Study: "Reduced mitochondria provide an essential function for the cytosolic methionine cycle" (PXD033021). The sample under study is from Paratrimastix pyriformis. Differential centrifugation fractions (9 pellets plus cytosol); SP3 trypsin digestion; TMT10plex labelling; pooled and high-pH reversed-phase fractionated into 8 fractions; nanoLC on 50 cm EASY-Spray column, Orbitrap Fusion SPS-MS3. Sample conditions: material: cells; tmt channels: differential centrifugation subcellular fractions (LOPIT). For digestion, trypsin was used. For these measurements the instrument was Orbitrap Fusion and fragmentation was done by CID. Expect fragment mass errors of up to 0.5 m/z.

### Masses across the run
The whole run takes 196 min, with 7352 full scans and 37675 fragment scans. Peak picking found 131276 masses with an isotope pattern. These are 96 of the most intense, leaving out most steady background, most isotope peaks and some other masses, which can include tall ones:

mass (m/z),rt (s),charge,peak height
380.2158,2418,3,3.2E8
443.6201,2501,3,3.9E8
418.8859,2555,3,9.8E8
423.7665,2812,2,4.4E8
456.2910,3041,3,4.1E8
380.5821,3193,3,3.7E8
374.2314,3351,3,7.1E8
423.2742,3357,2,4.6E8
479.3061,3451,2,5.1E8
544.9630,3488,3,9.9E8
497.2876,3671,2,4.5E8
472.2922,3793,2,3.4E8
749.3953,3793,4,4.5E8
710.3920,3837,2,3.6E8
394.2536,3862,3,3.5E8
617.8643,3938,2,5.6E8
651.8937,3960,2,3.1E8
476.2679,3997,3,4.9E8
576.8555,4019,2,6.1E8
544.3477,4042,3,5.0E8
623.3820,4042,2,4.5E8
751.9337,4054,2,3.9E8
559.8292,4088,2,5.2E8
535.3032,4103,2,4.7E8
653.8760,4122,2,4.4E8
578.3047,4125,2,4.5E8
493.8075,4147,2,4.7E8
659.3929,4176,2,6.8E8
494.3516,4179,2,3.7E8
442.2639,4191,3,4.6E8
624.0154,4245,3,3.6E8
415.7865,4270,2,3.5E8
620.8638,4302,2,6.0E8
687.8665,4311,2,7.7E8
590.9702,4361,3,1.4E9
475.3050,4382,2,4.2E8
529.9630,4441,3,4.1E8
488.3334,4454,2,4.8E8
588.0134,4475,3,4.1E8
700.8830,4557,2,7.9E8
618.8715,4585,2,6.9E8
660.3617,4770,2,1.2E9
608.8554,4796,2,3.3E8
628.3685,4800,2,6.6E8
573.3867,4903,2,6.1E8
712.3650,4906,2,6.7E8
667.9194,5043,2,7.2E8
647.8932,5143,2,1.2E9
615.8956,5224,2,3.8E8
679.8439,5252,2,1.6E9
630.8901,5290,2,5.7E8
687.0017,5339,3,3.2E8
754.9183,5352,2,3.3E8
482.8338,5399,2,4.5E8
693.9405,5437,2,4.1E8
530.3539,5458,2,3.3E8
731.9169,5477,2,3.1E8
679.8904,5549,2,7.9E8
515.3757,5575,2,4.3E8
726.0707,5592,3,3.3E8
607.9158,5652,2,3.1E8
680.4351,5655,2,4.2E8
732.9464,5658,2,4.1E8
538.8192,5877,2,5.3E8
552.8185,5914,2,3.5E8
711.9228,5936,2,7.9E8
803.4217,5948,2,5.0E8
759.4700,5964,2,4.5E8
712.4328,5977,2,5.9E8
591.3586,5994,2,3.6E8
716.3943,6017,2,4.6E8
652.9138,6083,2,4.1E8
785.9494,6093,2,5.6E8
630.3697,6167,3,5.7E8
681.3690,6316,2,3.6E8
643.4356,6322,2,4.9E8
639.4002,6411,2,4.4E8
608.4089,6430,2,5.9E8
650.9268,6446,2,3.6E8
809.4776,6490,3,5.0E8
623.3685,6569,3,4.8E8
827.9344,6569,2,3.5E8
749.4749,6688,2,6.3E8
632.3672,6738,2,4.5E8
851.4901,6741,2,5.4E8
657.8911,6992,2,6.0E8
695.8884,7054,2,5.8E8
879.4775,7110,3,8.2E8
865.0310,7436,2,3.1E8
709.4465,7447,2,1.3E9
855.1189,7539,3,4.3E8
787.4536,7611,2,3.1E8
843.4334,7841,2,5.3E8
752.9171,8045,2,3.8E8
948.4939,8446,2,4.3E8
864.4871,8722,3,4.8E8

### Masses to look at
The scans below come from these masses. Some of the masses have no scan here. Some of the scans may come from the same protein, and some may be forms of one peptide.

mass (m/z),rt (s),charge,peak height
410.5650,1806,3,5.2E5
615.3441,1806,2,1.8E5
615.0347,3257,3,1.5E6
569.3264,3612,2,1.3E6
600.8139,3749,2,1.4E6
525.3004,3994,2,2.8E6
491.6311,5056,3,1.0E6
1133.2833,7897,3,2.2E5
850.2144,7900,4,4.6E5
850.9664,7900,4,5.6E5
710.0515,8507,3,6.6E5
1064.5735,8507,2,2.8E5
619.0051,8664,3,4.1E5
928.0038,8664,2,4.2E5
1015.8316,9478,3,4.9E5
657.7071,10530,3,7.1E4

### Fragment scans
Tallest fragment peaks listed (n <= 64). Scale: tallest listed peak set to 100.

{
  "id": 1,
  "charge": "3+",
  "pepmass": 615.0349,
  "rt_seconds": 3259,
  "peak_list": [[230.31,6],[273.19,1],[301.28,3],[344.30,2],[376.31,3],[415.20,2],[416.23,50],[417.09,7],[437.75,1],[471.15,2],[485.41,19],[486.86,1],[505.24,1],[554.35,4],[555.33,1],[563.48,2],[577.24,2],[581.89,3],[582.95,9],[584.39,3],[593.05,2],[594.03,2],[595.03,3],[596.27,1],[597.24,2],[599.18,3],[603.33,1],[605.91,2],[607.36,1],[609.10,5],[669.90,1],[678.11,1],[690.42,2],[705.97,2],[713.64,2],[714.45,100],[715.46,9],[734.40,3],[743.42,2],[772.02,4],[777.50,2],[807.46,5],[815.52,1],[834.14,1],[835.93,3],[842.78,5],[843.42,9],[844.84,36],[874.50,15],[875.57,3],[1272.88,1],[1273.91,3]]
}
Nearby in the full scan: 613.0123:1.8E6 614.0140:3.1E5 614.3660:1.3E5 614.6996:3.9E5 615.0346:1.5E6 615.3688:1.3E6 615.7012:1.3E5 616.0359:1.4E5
Peptide: [TMT6plex]-ADPVK[TMT6plex]PSGQEK[TMT6plex]
Match confidence: high, 98%
Source protein: Ribosomal RNA-processing protein 8 (PAPYR_6033, A0ABQ8UG42)
Peak identities: b1+ = 301.28 | y1+ = 376.31 | b2+ = 416.23 | b2+ M+1 = 417.09 | b5++ or a3+ = 485.41 | a4+ = 584.39 | b8++ = 605.91 | p-H2O+++ = 609.10 | y4+ = 690.42 | y9++ = 714.45 | b10++ = 734.40 | y10++ = 772.02 | y6+ = 874.50 | y6+ M+1 = 875.57

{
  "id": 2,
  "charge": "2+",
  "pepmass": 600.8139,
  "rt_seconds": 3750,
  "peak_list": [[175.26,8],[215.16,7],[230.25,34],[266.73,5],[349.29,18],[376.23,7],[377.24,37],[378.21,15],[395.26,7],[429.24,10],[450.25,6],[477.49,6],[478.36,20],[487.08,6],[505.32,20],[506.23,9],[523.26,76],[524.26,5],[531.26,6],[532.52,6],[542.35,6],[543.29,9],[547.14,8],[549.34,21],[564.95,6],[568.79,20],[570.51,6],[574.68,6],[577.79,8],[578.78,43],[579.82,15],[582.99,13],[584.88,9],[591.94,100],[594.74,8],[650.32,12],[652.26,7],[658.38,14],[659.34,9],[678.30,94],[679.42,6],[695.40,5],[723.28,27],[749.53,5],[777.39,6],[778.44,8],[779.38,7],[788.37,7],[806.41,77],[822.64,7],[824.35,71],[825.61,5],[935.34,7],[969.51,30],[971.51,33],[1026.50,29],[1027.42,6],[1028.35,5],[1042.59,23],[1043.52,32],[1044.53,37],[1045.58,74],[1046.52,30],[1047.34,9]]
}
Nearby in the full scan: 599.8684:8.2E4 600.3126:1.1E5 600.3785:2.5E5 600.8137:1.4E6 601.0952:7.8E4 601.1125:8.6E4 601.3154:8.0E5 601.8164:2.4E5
Peptide: [TMT6plex]-FTAEQYGR
Match confidence: high, 99%
Source protein: DmX protein 2 (PAPYR_9463, A0ABQ8UBZ1)
Peak identities: y1+ = 175.26 | y2-NH3+ = 215.16 | a1+ = 349.29 | b1+ = 377.24 | y3+ = 395.26 | a2+ = 450.25 | b2+ = 478.36 | y4+ = 523.26 | y4+ M+1 = 524.26 | b3-H2O+ = 531.26 | b3+ = 549.34 | p-H2O++ = 591.94 | a4+ = 650.32 | y5+ = 652.26 | b4+ = 678.30 | b4+ M+1 = 679.42 | y6+ = 723.28 | a5+ = 778.44 | b5-H2O+ = 788.37 | b5+ = 806.41 | y7+ = 824.35 | b6+ = 969.51 | b7+ = 1026.50 | b7+ M+1 = 1027.42

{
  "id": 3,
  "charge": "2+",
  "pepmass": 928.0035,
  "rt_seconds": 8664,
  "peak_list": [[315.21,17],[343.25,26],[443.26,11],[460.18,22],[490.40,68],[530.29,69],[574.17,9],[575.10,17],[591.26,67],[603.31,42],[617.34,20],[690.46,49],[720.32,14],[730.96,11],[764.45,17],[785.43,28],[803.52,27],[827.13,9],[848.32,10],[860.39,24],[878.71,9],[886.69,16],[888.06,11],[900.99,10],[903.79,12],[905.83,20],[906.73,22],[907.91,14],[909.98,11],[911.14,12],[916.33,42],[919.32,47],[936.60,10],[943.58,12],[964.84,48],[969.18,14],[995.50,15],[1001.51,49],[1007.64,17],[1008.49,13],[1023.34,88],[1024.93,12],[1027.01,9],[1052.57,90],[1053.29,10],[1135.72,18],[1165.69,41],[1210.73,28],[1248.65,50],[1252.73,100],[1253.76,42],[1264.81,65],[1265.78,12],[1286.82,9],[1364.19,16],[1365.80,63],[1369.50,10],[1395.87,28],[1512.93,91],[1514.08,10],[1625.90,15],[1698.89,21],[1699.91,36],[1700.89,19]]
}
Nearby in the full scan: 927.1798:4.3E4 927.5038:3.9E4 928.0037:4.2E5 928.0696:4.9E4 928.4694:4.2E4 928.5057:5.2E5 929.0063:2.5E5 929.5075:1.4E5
Peptide: [TMT6plex]-IFISLGFQEMPTSR
Match confidence: high, 99%
Source protein: phenylalanine--tRNA ligase (PAPYR_1320, A0ABQ8UX44)
Peak identities: a1+ = 315.21 | b1+ = 343.25 | y4-NH3+ = 443.26 | y4+ = 460.18 | b2+ = 490.40 | y5+ = 591.26 | b3+ = 603.31 | b4+ = 690.46 | y6+ = 720.32 | b5-H2O+ = 785.43 | b5+ = 803.52 | y7+ = 848.32 | b6+ = 860.39 | p-H2O++ = 919.32 | y8+ = 995.50 | b7+ = 1007.64 | b7+ M+1 = 1008.49 | y9+ = 1052.57 | b8+ = 1135.72 | y10+ = 1165.69 | y11+ = 1252.73 | y11+ M+1 = 1253.76 | b9+ = 1264.81 | b9+ M+1 = 1265.78 | y12+ = 1365.80 | b10+ = 1395.87 | y13+ = 1512.93 | y13+ M+1 = 1514.08

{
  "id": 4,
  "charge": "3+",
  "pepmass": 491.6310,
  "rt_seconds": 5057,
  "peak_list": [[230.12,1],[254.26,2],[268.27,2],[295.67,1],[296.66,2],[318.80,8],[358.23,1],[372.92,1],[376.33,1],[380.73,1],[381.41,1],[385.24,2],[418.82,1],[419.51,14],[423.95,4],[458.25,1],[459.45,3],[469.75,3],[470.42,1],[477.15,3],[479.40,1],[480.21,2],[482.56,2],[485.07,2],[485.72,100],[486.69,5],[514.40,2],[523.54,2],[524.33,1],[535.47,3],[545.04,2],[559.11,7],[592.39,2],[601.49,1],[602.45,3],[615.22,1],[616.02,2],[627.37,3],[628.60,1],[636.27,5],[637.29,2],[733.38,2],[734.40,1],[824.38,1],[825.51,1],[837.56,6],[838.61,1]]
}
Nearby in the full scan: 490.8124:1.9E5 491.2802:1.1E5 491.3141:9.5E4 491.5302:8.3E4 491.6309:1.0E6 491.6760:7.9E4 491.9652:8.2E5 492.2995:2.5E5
Peptide: [TMT6plex]-APHTPLLEIPR
Match confidence: high, 99%
Source protein: DmX protein 2 (PAPYR_9463, A0ABQ8UBZ1)
Peak identities: b3++ = 268.27 | b4++ = 318.80 | y7++ = 419.51 | b6++ = 423.95 | y8++ = 469.75 | p-H2O+++ = 485.72 | y4+ = 514.40 | b3+ = 535.47 | b9-H2O++ = 592.39 | y5+ = 627.37 | b4+ = 636.27 | b4+ M+1 = 637.29 | y7+ = 837.56 | y7+ M+1 = 838.61

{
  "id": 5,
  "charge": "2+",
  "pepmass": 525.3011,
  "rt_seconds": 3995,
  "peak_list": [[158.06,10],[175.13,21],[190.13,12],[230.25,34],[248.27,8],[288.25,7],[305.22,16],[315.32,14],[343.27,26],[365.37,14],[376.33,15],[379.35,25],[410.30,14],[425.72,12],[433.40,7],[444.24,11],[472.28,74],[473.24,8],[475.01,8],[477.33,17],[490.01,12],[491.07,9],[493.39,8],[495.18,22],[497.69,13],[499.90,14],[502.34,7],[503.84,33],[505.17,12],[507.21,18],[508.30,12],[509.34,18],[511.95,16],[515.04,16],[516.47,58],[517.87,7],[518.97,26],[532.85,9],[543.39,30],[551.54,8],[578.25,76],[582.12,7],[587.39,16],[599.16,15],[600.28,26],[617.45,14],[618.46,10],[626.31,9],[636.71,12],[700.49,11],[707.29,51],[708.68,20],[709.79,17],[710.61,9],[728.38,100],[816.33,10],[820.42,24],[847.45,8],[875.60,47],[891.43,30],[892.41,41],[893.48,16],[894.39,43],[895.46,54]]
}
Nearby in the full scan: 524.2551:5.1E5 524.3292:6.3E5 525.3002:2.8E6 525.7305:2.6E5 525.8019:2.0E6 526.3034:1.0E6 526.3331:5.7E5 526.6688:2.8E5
Peptide: [TMT6plex]-LEAGQFR
Match confidence: high, 99%
Source protein: Ribosomal RNA-processing protein 8 (PAPYR_6033, A0ABQ8UG42)
Peak identities: y1-NH3+ = 158.06 | y1+ = 175.13 | a1+ = 315.32 | b1+ = 343.27 | a2+ = 444.24 | b2+ = 472.28 | b2+ M+1 = 473.24 | y4+ = 507.21 | p-H2O++ = 516.47 | b3+ = 543.39 | y5+ = 578.25 | b4+ = 600.28 | y6+ = 707.29 | b5+ = 728.38 | a6+ = 847.45 | b6+ = 875.60

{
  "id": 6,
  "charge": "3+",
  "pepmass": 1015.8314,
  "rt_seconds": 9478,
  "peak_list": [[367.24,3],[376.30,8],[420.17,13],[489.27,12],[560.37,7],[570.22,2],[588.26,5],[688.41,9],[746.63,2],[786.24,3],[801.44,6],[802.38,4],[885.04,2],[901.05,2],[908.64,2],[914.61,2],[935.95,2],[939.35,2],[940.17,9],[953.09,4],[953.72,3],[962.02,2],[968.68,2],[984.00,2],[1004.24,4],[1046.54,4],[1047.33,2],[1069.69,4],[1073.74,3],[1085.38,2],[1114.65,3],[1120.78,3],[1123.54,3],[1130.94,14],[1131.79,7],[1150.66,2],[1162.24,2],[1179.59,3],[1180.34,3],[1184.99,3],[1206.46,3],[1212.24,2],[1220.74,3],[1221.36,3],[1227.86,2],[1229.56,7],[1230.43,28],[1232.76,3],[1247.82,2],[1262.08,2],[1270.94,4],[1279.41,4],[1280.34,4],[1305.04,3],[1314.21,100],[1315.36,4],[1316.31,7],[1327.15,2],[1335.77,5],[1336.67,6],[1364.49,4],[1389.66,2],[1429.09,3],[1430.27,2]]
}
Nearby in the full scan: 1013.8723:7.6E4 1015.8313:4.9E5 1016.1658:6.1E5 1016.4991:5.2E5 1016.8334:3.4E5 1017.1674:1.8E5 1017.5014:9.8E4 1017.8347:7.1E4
Peptide: [Acetyl]-M[Oxidation]ETPAPTPATLGEDQC[Carbamidomethyl]C[Carbamidomethyl]DLVLQALK[TMT6plex]
Match confidence: high, 99%
Source protein: phenylalanine--tRNA ligase (PAPYR_1320, A0ABQ8UX44)
Peak identities: y1+ = 376.30 | b3+ = 420.17 | y2+ = 489.27 | y3+ = 560.37 | b5-H2O+ = 570.22 | b5+ = 588.26 | y4+ = 688.41 | b7+ = 786.24 | y5+ = 801.44 | y5+ M+1 = 802.38 | y14++ = 939.35 | y16++ = 1046.54 | y18++ = 1130.94 | b21++ = 1179.59 | y20++ = 1229.56 | b24++ = 1335.77

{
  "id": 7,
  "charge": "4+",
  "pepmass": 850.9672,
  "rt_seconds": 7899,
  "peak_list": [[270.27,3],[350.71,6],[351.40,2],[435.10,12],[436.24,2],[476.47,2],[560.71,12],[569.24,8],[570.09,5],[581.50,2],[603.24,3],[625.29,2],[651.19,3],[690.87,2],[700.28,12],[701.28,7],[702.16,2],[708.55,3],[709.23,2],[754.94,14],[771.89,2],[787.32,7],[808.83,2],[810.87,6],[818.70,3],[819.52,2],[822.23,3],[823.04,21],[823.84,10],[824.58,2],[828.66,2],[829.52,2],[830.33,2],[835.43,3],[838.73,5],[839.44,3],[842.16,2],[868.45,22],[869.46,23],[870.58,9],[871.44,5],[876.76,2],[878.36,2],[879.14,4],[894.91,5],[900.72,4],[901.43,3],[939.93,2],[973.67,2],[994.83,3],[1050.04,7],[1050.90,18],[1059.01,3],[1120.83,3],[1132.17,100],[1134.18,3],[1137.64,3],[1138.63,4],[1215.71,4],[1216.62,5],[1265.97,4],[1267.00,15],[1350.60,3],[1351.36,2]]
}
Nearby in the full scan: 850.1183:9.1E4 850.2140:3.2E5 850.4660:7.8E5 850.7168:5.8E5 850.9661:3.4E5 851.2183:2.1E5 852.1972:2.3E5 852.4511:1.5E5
Peptide: [TMT6plex]-LLQAIRPPEPAPMPPPYYPATPAPPPAYR isolated at M+3
Match confidence: medium, 70%
Could also be: [TMT6plex]-LLQ[Deamidated]AIRPPEPAPMPPPYYPATPAPPPAYR isolated at M+2 (very low, 15%)
Source protein: Uncharacterized protein (PAPYR_1132, A0ABQ8UY32)
Peak identities under the best match: y6++ = 350.71 | y8++ = 435.10 | y5+ = 603.24 | y6+ = 700.28 | y6+ M+1 = 701.28 | b11++ = 708.55 | y8+ = 868.45 | y11+ = 1137.64 | b21++ = 1265.97

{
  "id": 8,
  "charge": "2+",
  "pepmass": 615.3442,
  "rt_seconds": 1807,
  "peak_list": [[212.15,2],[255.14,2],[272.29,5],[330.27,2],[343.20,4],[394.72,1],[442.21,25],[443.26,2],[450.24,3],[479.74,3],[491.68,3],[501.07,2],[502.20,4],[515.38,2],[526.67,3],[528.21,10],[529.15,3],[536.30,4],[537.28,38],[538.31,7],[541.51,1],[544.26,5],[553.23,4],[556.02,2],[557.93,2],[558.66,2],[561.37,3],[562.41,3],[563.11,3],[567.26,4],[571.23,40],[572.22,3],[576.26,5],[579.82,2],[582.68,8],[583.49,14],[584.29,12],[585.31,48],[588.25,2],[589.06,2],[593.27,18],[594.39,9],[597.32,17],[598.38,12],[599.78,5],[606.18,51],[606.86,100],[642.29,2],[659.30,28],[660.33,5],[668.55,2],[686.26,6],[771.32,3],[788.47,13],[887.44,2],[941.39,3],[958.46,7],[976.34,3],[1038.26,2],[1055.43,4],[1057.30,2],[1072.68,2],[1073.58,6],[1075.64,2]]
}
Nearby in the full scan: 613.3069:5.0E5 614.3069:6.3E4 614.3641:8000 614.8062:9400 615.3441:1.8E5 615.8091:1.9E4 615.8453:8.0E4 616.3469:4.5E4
Peptide: [TMT6plex]-TGRDEVAPR
Match confidence: high, 99%
Source protein: Uncharacterized protein (PAPYR_1132, A0ABQ8UY32)
Peak identities: y3+ = 343.20 | y4+ = 442.21 | y4+ M+1 = 443.26 | y8++ = 450.24 | b8++ = 528.21 | b3+ = 544.26 | y5-H2O+ = 553.23 | y5+ = 571.23 | y5+ M+1 = 572.22 | p-H2O++ = 606.18 | b4-NH3+ = 642.29 | b4+ = 659.30 | b4+ M+1 = 660.33 | y6+ = 686.26 | b5-NH3+ = 771.32 | b5+ = 788.47 | b6+ = 887.44 | b7-NH3+ = 941.39 | b7+ = 958.46 | b8+ = 1055.43

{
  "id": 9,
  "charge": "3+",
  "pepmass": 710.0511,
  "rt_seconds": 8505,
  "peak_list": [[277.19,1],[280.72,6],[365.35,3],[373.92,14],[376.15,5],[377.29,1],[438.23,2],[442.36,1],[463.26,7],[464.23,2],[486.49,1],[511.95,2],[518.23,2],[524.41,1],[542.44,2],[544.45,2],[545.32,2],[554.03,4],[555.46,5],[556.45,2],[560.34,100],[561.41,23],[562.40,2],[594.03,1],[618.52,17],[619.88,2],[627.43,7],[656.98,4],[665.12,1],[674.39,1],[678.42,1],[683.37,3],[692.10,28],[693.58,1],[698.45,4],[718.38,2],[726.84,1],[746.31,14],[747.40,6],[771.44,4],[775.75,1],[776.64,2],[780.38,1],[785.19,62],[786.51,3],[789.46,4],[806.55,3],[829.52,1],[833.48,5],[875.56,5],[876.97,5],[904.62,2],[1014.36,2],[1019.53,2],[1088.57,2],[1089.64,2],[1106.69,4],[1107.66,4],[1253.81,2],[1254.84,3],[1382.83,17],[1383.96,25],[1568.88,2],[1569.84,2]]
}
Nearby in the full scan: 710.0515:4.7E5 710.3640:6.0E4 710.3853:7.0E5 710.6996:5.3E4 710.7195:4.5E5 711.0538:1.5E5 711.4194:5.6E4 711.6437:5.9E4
Peptide: [TMT6plex]-IVIYADDSFEWPSK[TMT6plex]
Match confidence: high, 99%
Source protein: Rhodopsin-like GPCR transmembrane domain (PAPYR_390, A0ABQ8UXF2)
Peak identities: y3++ = 280.72 | y4++ = 373.92 | y1+ = 376.15 | y1+ M+1 = 377.29 | y2+ = 463.26 | y2+ M+1 = 464.23 | y3-H2O+ = 542.44 | b8++ = 554.03 | y3+ = 560.34 | y3+ M+1 = 561.41 | b9-H2O++ = 618.52 | b9++ = 627.43 | b10++ = 692.10 | b4+ = 718.38 | y4+ = 746.31 | y4+ M+1 = 747.40 | b5-H2O+ = 771.44 | b11++ = 785.19 | b5+ = 789.46 | b12++ = 833.48 | y5+ = 875.56 | b13++ = 876.97 | b7+ = 1019.53 | b8-H2O+ = 1088.57 | b8-H2O+ M+1 = 1089.64 | b8+ = 1106.69 | b9+ = 1253.81 | b10+ = 1382.83

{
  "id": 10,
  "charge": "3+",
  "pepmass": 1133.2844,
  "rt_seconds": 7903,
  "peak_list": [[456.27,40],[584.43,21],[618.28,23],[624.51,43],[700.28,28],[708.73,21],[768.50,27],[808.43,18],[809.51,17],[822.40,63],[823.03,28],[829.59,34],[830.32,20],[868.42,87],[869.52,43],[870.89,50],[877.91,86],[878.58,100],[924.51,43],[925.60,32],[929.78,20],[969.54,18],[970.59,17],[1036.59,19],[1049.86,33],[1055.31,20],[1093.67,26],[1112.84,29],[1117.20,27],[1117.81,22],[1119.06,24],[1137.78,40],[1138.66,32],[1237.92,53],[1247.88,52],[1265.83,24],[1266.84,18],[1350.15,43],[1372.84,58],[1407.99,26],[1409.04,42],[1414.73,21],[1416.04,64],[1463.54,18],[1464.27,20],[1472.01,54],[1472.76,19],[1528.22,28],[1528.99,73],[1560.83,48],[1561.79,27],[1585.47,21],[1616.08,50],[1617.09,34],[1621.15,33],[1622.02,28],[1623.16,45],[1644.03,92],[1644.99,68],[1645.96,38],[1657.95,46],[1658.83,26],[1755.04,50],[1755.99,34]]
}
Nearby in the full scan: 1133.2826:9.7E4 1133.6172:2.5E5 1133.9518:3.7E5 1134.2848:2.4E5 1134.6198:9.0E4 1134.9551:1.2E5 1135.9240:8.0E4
Peptide: [TMT6plex]-LLQAIRPPEPAPMPPPYYPATPAPPPAYR
Match confidence: high, 99%
Source protein: Uncharacterized protein (PAPYR_1132, A0ABQ8UY32)
Peak identities: b2+ = 456.27 | b3+ = 584.43 | b9++ = 624.51 | y6+ = 700.28 | b11++ = 708.73 | b5+ = 768.50 | y15++ = 829.59 | y8+ = 868.42 | y8+ M+1 = 869.52 | b14++ = 870.89 | y16++ or y24+++ = 877.91 | b6+ = 924.51 | b6+ M+1 = 925.60 | y9+ = 969.54 | b17++ = 1049.86 | b8+ = 1119.06 | y11+ = 1137.78 | y11+ M+1 = 1138.66 | y23++ = 1237.92 | b9+ = 1247.88 | b21++ = 1265.83 | b23++ = 1350.15 | y26++ = 1407.99 | b11+ = 1416.04 | y27++ = 1472.01 | y28++ = 1528.22 | y14+ = 1560.83 | y14+ M+1 = 1561.79 | b13+ = 1644.03 | b13+ M+1 = 1644.99 | y15+ = 1657.95 | y15+ M+1 = 1658.83 | y16+ = 1755.04 | y16+ M+1 = 1755.99

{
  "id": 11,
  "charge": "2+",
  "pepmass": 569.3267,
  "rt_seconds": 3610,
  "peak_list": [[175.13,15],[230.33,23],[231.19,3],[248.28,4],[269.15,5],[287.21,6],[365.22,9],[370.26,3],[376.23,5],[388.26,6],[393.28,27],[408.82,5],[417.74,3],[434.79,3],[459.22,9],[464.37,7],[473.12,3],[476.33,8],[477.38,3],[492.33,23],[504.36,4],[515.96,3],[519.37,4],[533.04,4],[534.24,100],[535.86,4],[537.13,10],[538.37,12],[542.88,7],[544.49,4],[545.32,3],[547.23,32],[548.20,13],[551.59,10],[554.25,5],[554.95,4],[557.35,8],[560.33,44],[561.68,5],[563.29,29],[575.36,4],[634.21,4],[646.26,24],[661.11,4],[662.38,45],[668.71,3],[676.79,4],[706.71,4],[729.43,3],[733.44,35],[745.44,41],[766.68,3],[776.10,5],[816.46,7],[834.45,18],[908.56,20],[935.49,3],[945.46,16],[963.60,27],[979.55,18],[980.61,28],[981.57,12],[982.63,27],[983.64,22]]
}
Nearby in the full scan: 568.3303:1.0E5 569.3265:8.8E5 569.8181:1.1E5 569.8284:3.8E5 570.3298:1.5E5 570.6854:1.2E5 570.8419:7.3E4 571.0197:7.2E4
Peptide: [TMT6plex]-YVAVATER
Match confidence: high, 99%
Source protein: DmX protein 2 (PAPYR_9463, A0ABQ8UBZ1)
Peak identities: y1+ = 175.13 | y2-NH3+ = 287.21 | a1+ = 365.22 | y3-NH3+ = 388.26 | b1+ = 393.28 | y4-NH3+ = 459.22 | a2+ = 464.37 | y4+ = 476.33 | y4+ M+1 = 477.38 | b2+ = 492.33 | y5-H2O+ = 557.35 | p-H2O++ = 560.33 | b3+ = 563.29 | y5+ = 575.36 | y6+ = 646.26 | b4+ = 662.38 | b5+ = 733.44 | y7+ = 745.44 | b6-H2O+ = 816.46 | b6+ = 834.45 | b7-H2O+ = 945.46 | b7+ = 963.60

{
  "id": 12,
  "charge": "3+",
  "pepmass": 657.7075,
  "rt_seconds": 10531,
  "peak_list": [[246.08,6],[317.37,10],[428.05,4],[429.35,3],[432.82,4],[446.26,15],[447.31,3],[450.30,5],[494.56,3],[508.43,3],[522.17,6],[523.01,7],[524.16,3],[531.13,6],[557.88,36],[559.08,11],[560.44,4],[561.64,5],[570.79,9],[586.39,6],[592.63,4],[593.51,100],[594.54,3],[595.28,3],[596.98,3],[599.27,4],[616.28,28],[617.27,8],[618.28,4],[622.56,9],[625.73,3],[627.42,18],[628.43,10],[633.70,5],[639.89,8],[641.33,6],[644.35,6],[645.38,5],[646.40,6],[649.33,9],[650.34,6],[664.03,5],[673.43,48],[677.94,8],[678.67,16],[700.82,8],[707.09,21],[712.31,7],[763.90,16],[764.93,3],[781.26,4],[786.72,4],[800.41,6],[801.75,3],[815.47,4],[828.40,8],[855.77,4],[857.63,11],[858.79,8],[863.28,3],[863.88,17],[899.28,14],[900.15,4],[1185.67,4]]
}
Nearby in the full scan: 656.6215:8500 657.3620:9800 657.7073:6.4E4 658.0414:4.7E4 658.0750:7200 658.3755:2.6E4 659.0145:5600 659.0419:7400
Peptide: [TMT6plex]-MAALLAGWAALGGLEAAR
Match confidence: high, 99%
Source protein: DmX protein 2 (PAPYR_9463, A0ABQ8UBZ1)
Peak identities: y2+ = 246.08 | y3+ = 317.37 | y4+ = 446.26 | y4+ M+1 = 447.31 | y11++ or b9++ = 557.88 | y12++ = 586.39 | b10++ = 593.51 | y6+ or b4+ = 616.28 | y7+ = 673.43 | b12++ or y14++ = 678.67 | b13++ = 707.09 | b14++ = 763.90 | b6+ = 800.41 | b7+ or y9+ = 857.63 | b16++ = 863.88 | b17++ = 899.28 | b10+ = 1185.67

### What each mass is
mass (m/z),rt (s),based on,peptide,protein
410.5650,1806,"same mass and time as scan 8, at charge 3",[TMT6plex]-TGRDEVAPR,Uncharacterized protein (A0ABQ8UY32)
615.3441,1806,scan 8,[TMT6plex]-TGRDEVAPR,Uncharacterized protein (A0ABQ8UY32)
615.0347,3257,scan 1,[TMT6plex]-ADPVK[TMT6plex]PSGQEK[TMT6plex],Ribosomal RNA-processing protein 8 (A0ABQ8UG42)
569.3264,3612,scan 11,[TMT6plex]-YVAVATER,DmX protein 2 (A0ABQ8UBZ1)
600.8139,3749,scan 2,[TMT6plex]-FTAEQYGR,DmX protein 2 (A0ABQ8UBZ1)
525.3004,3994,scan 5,[TMT6plex]-LEAGQFR,Ribosomal RNA-processing protein 8 (A0ABQ8UG42)
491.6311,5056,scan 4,[TMT6plex]-APHTPLLEIPR,DmX protein 2 (A0ABQ8UBZ1)
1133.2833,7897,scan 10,[TMT6plex]-LLQAIRPPEPAPMPPPYYPATPAPPPAYR,Uncharacterized protein (A0ABQ8UY32)
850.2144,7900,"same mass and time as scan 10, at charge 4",[TMT6plex]-LLQAIRPPEPAPMPPPYYPATPAPPPAYR,Uncharacterized protein (A0ABQ8UY32)
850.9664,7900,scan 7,[TMT6plex]-LLQAIRPPEPAPMPPPYYPATPAPPPAYR isolated at M+3 (uncertain),Uncharacterized protein (A0ABQ8UY32)
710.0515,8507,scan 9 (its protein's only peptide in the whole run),[TMT6plex]-IVIYADDSFEWPSK[TMT6plex],Rhodopsin-like GPCR transmembrane domain (A0ABQ8UXF2) (rests on one peptide)
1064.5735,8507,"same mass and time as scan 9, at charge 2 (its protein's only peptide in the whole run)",[TMT6plex]-IVIYADDSFEWPSK[TMT6plex],Rhodopsin-like GPCR transmembrane domain (A0ABQ8UXF2) (rests on one peptide)
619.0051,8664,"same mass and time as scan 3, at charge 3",[TMT6plex]-IFISLGFQEMPTSR,phenylalanine--tRNA ligase (A0ABQ8UX44)
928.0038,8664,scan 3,[TMT6plex]-IFISLGFQEMPTSR,phenylalanine--tRNA ligase (A0ABQ8UX44)
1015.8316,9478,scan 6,[Acetyl]-M[Oxidation]ETPAPTPATLGEDQC[Carbamidomethyl]C[Carbamidomethyl]DLVLQALK[TMT6plex],phenylalanine--tRNA ligase (A0ABQ8UX44)
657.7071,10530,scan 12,[TMT6plex]-MAALLAGWAALGGLEAAR,DmX protein 2 (A0ABQ8UBZ1)

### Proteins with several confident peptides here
- Scans 1 and 5: 2 peptides of Ribosomal RNA-processing protein 8 (PAPYR_6033, A0ABQ8UG42). These scans cover residues 33-43 and 106-112 of its 331 residues.
- Scans 2, 4, 11 and 12: 4 peptides of DmX protein 2 (PAPYR_9463, A0ABQ8UBZ1). These scans cover residues 1447-1454, 2766-2783, 3310-3317 and 3828-3838 of its 3948 residues.
- Scans 3 and 6: 2 peptides of phenylalanine--tRNA ligase (PAPYR_1320, A0ABQ8UX44). These scans cover residues 1-25 and 244-257 of its 504 residues.
- Scans 7, 8 and 10: 2 peptides of Uncharacterized protein (PAPYR_1132, A0ABQ8UY32). These scans cover residues 72-100 and 180-188 of its 610 residues.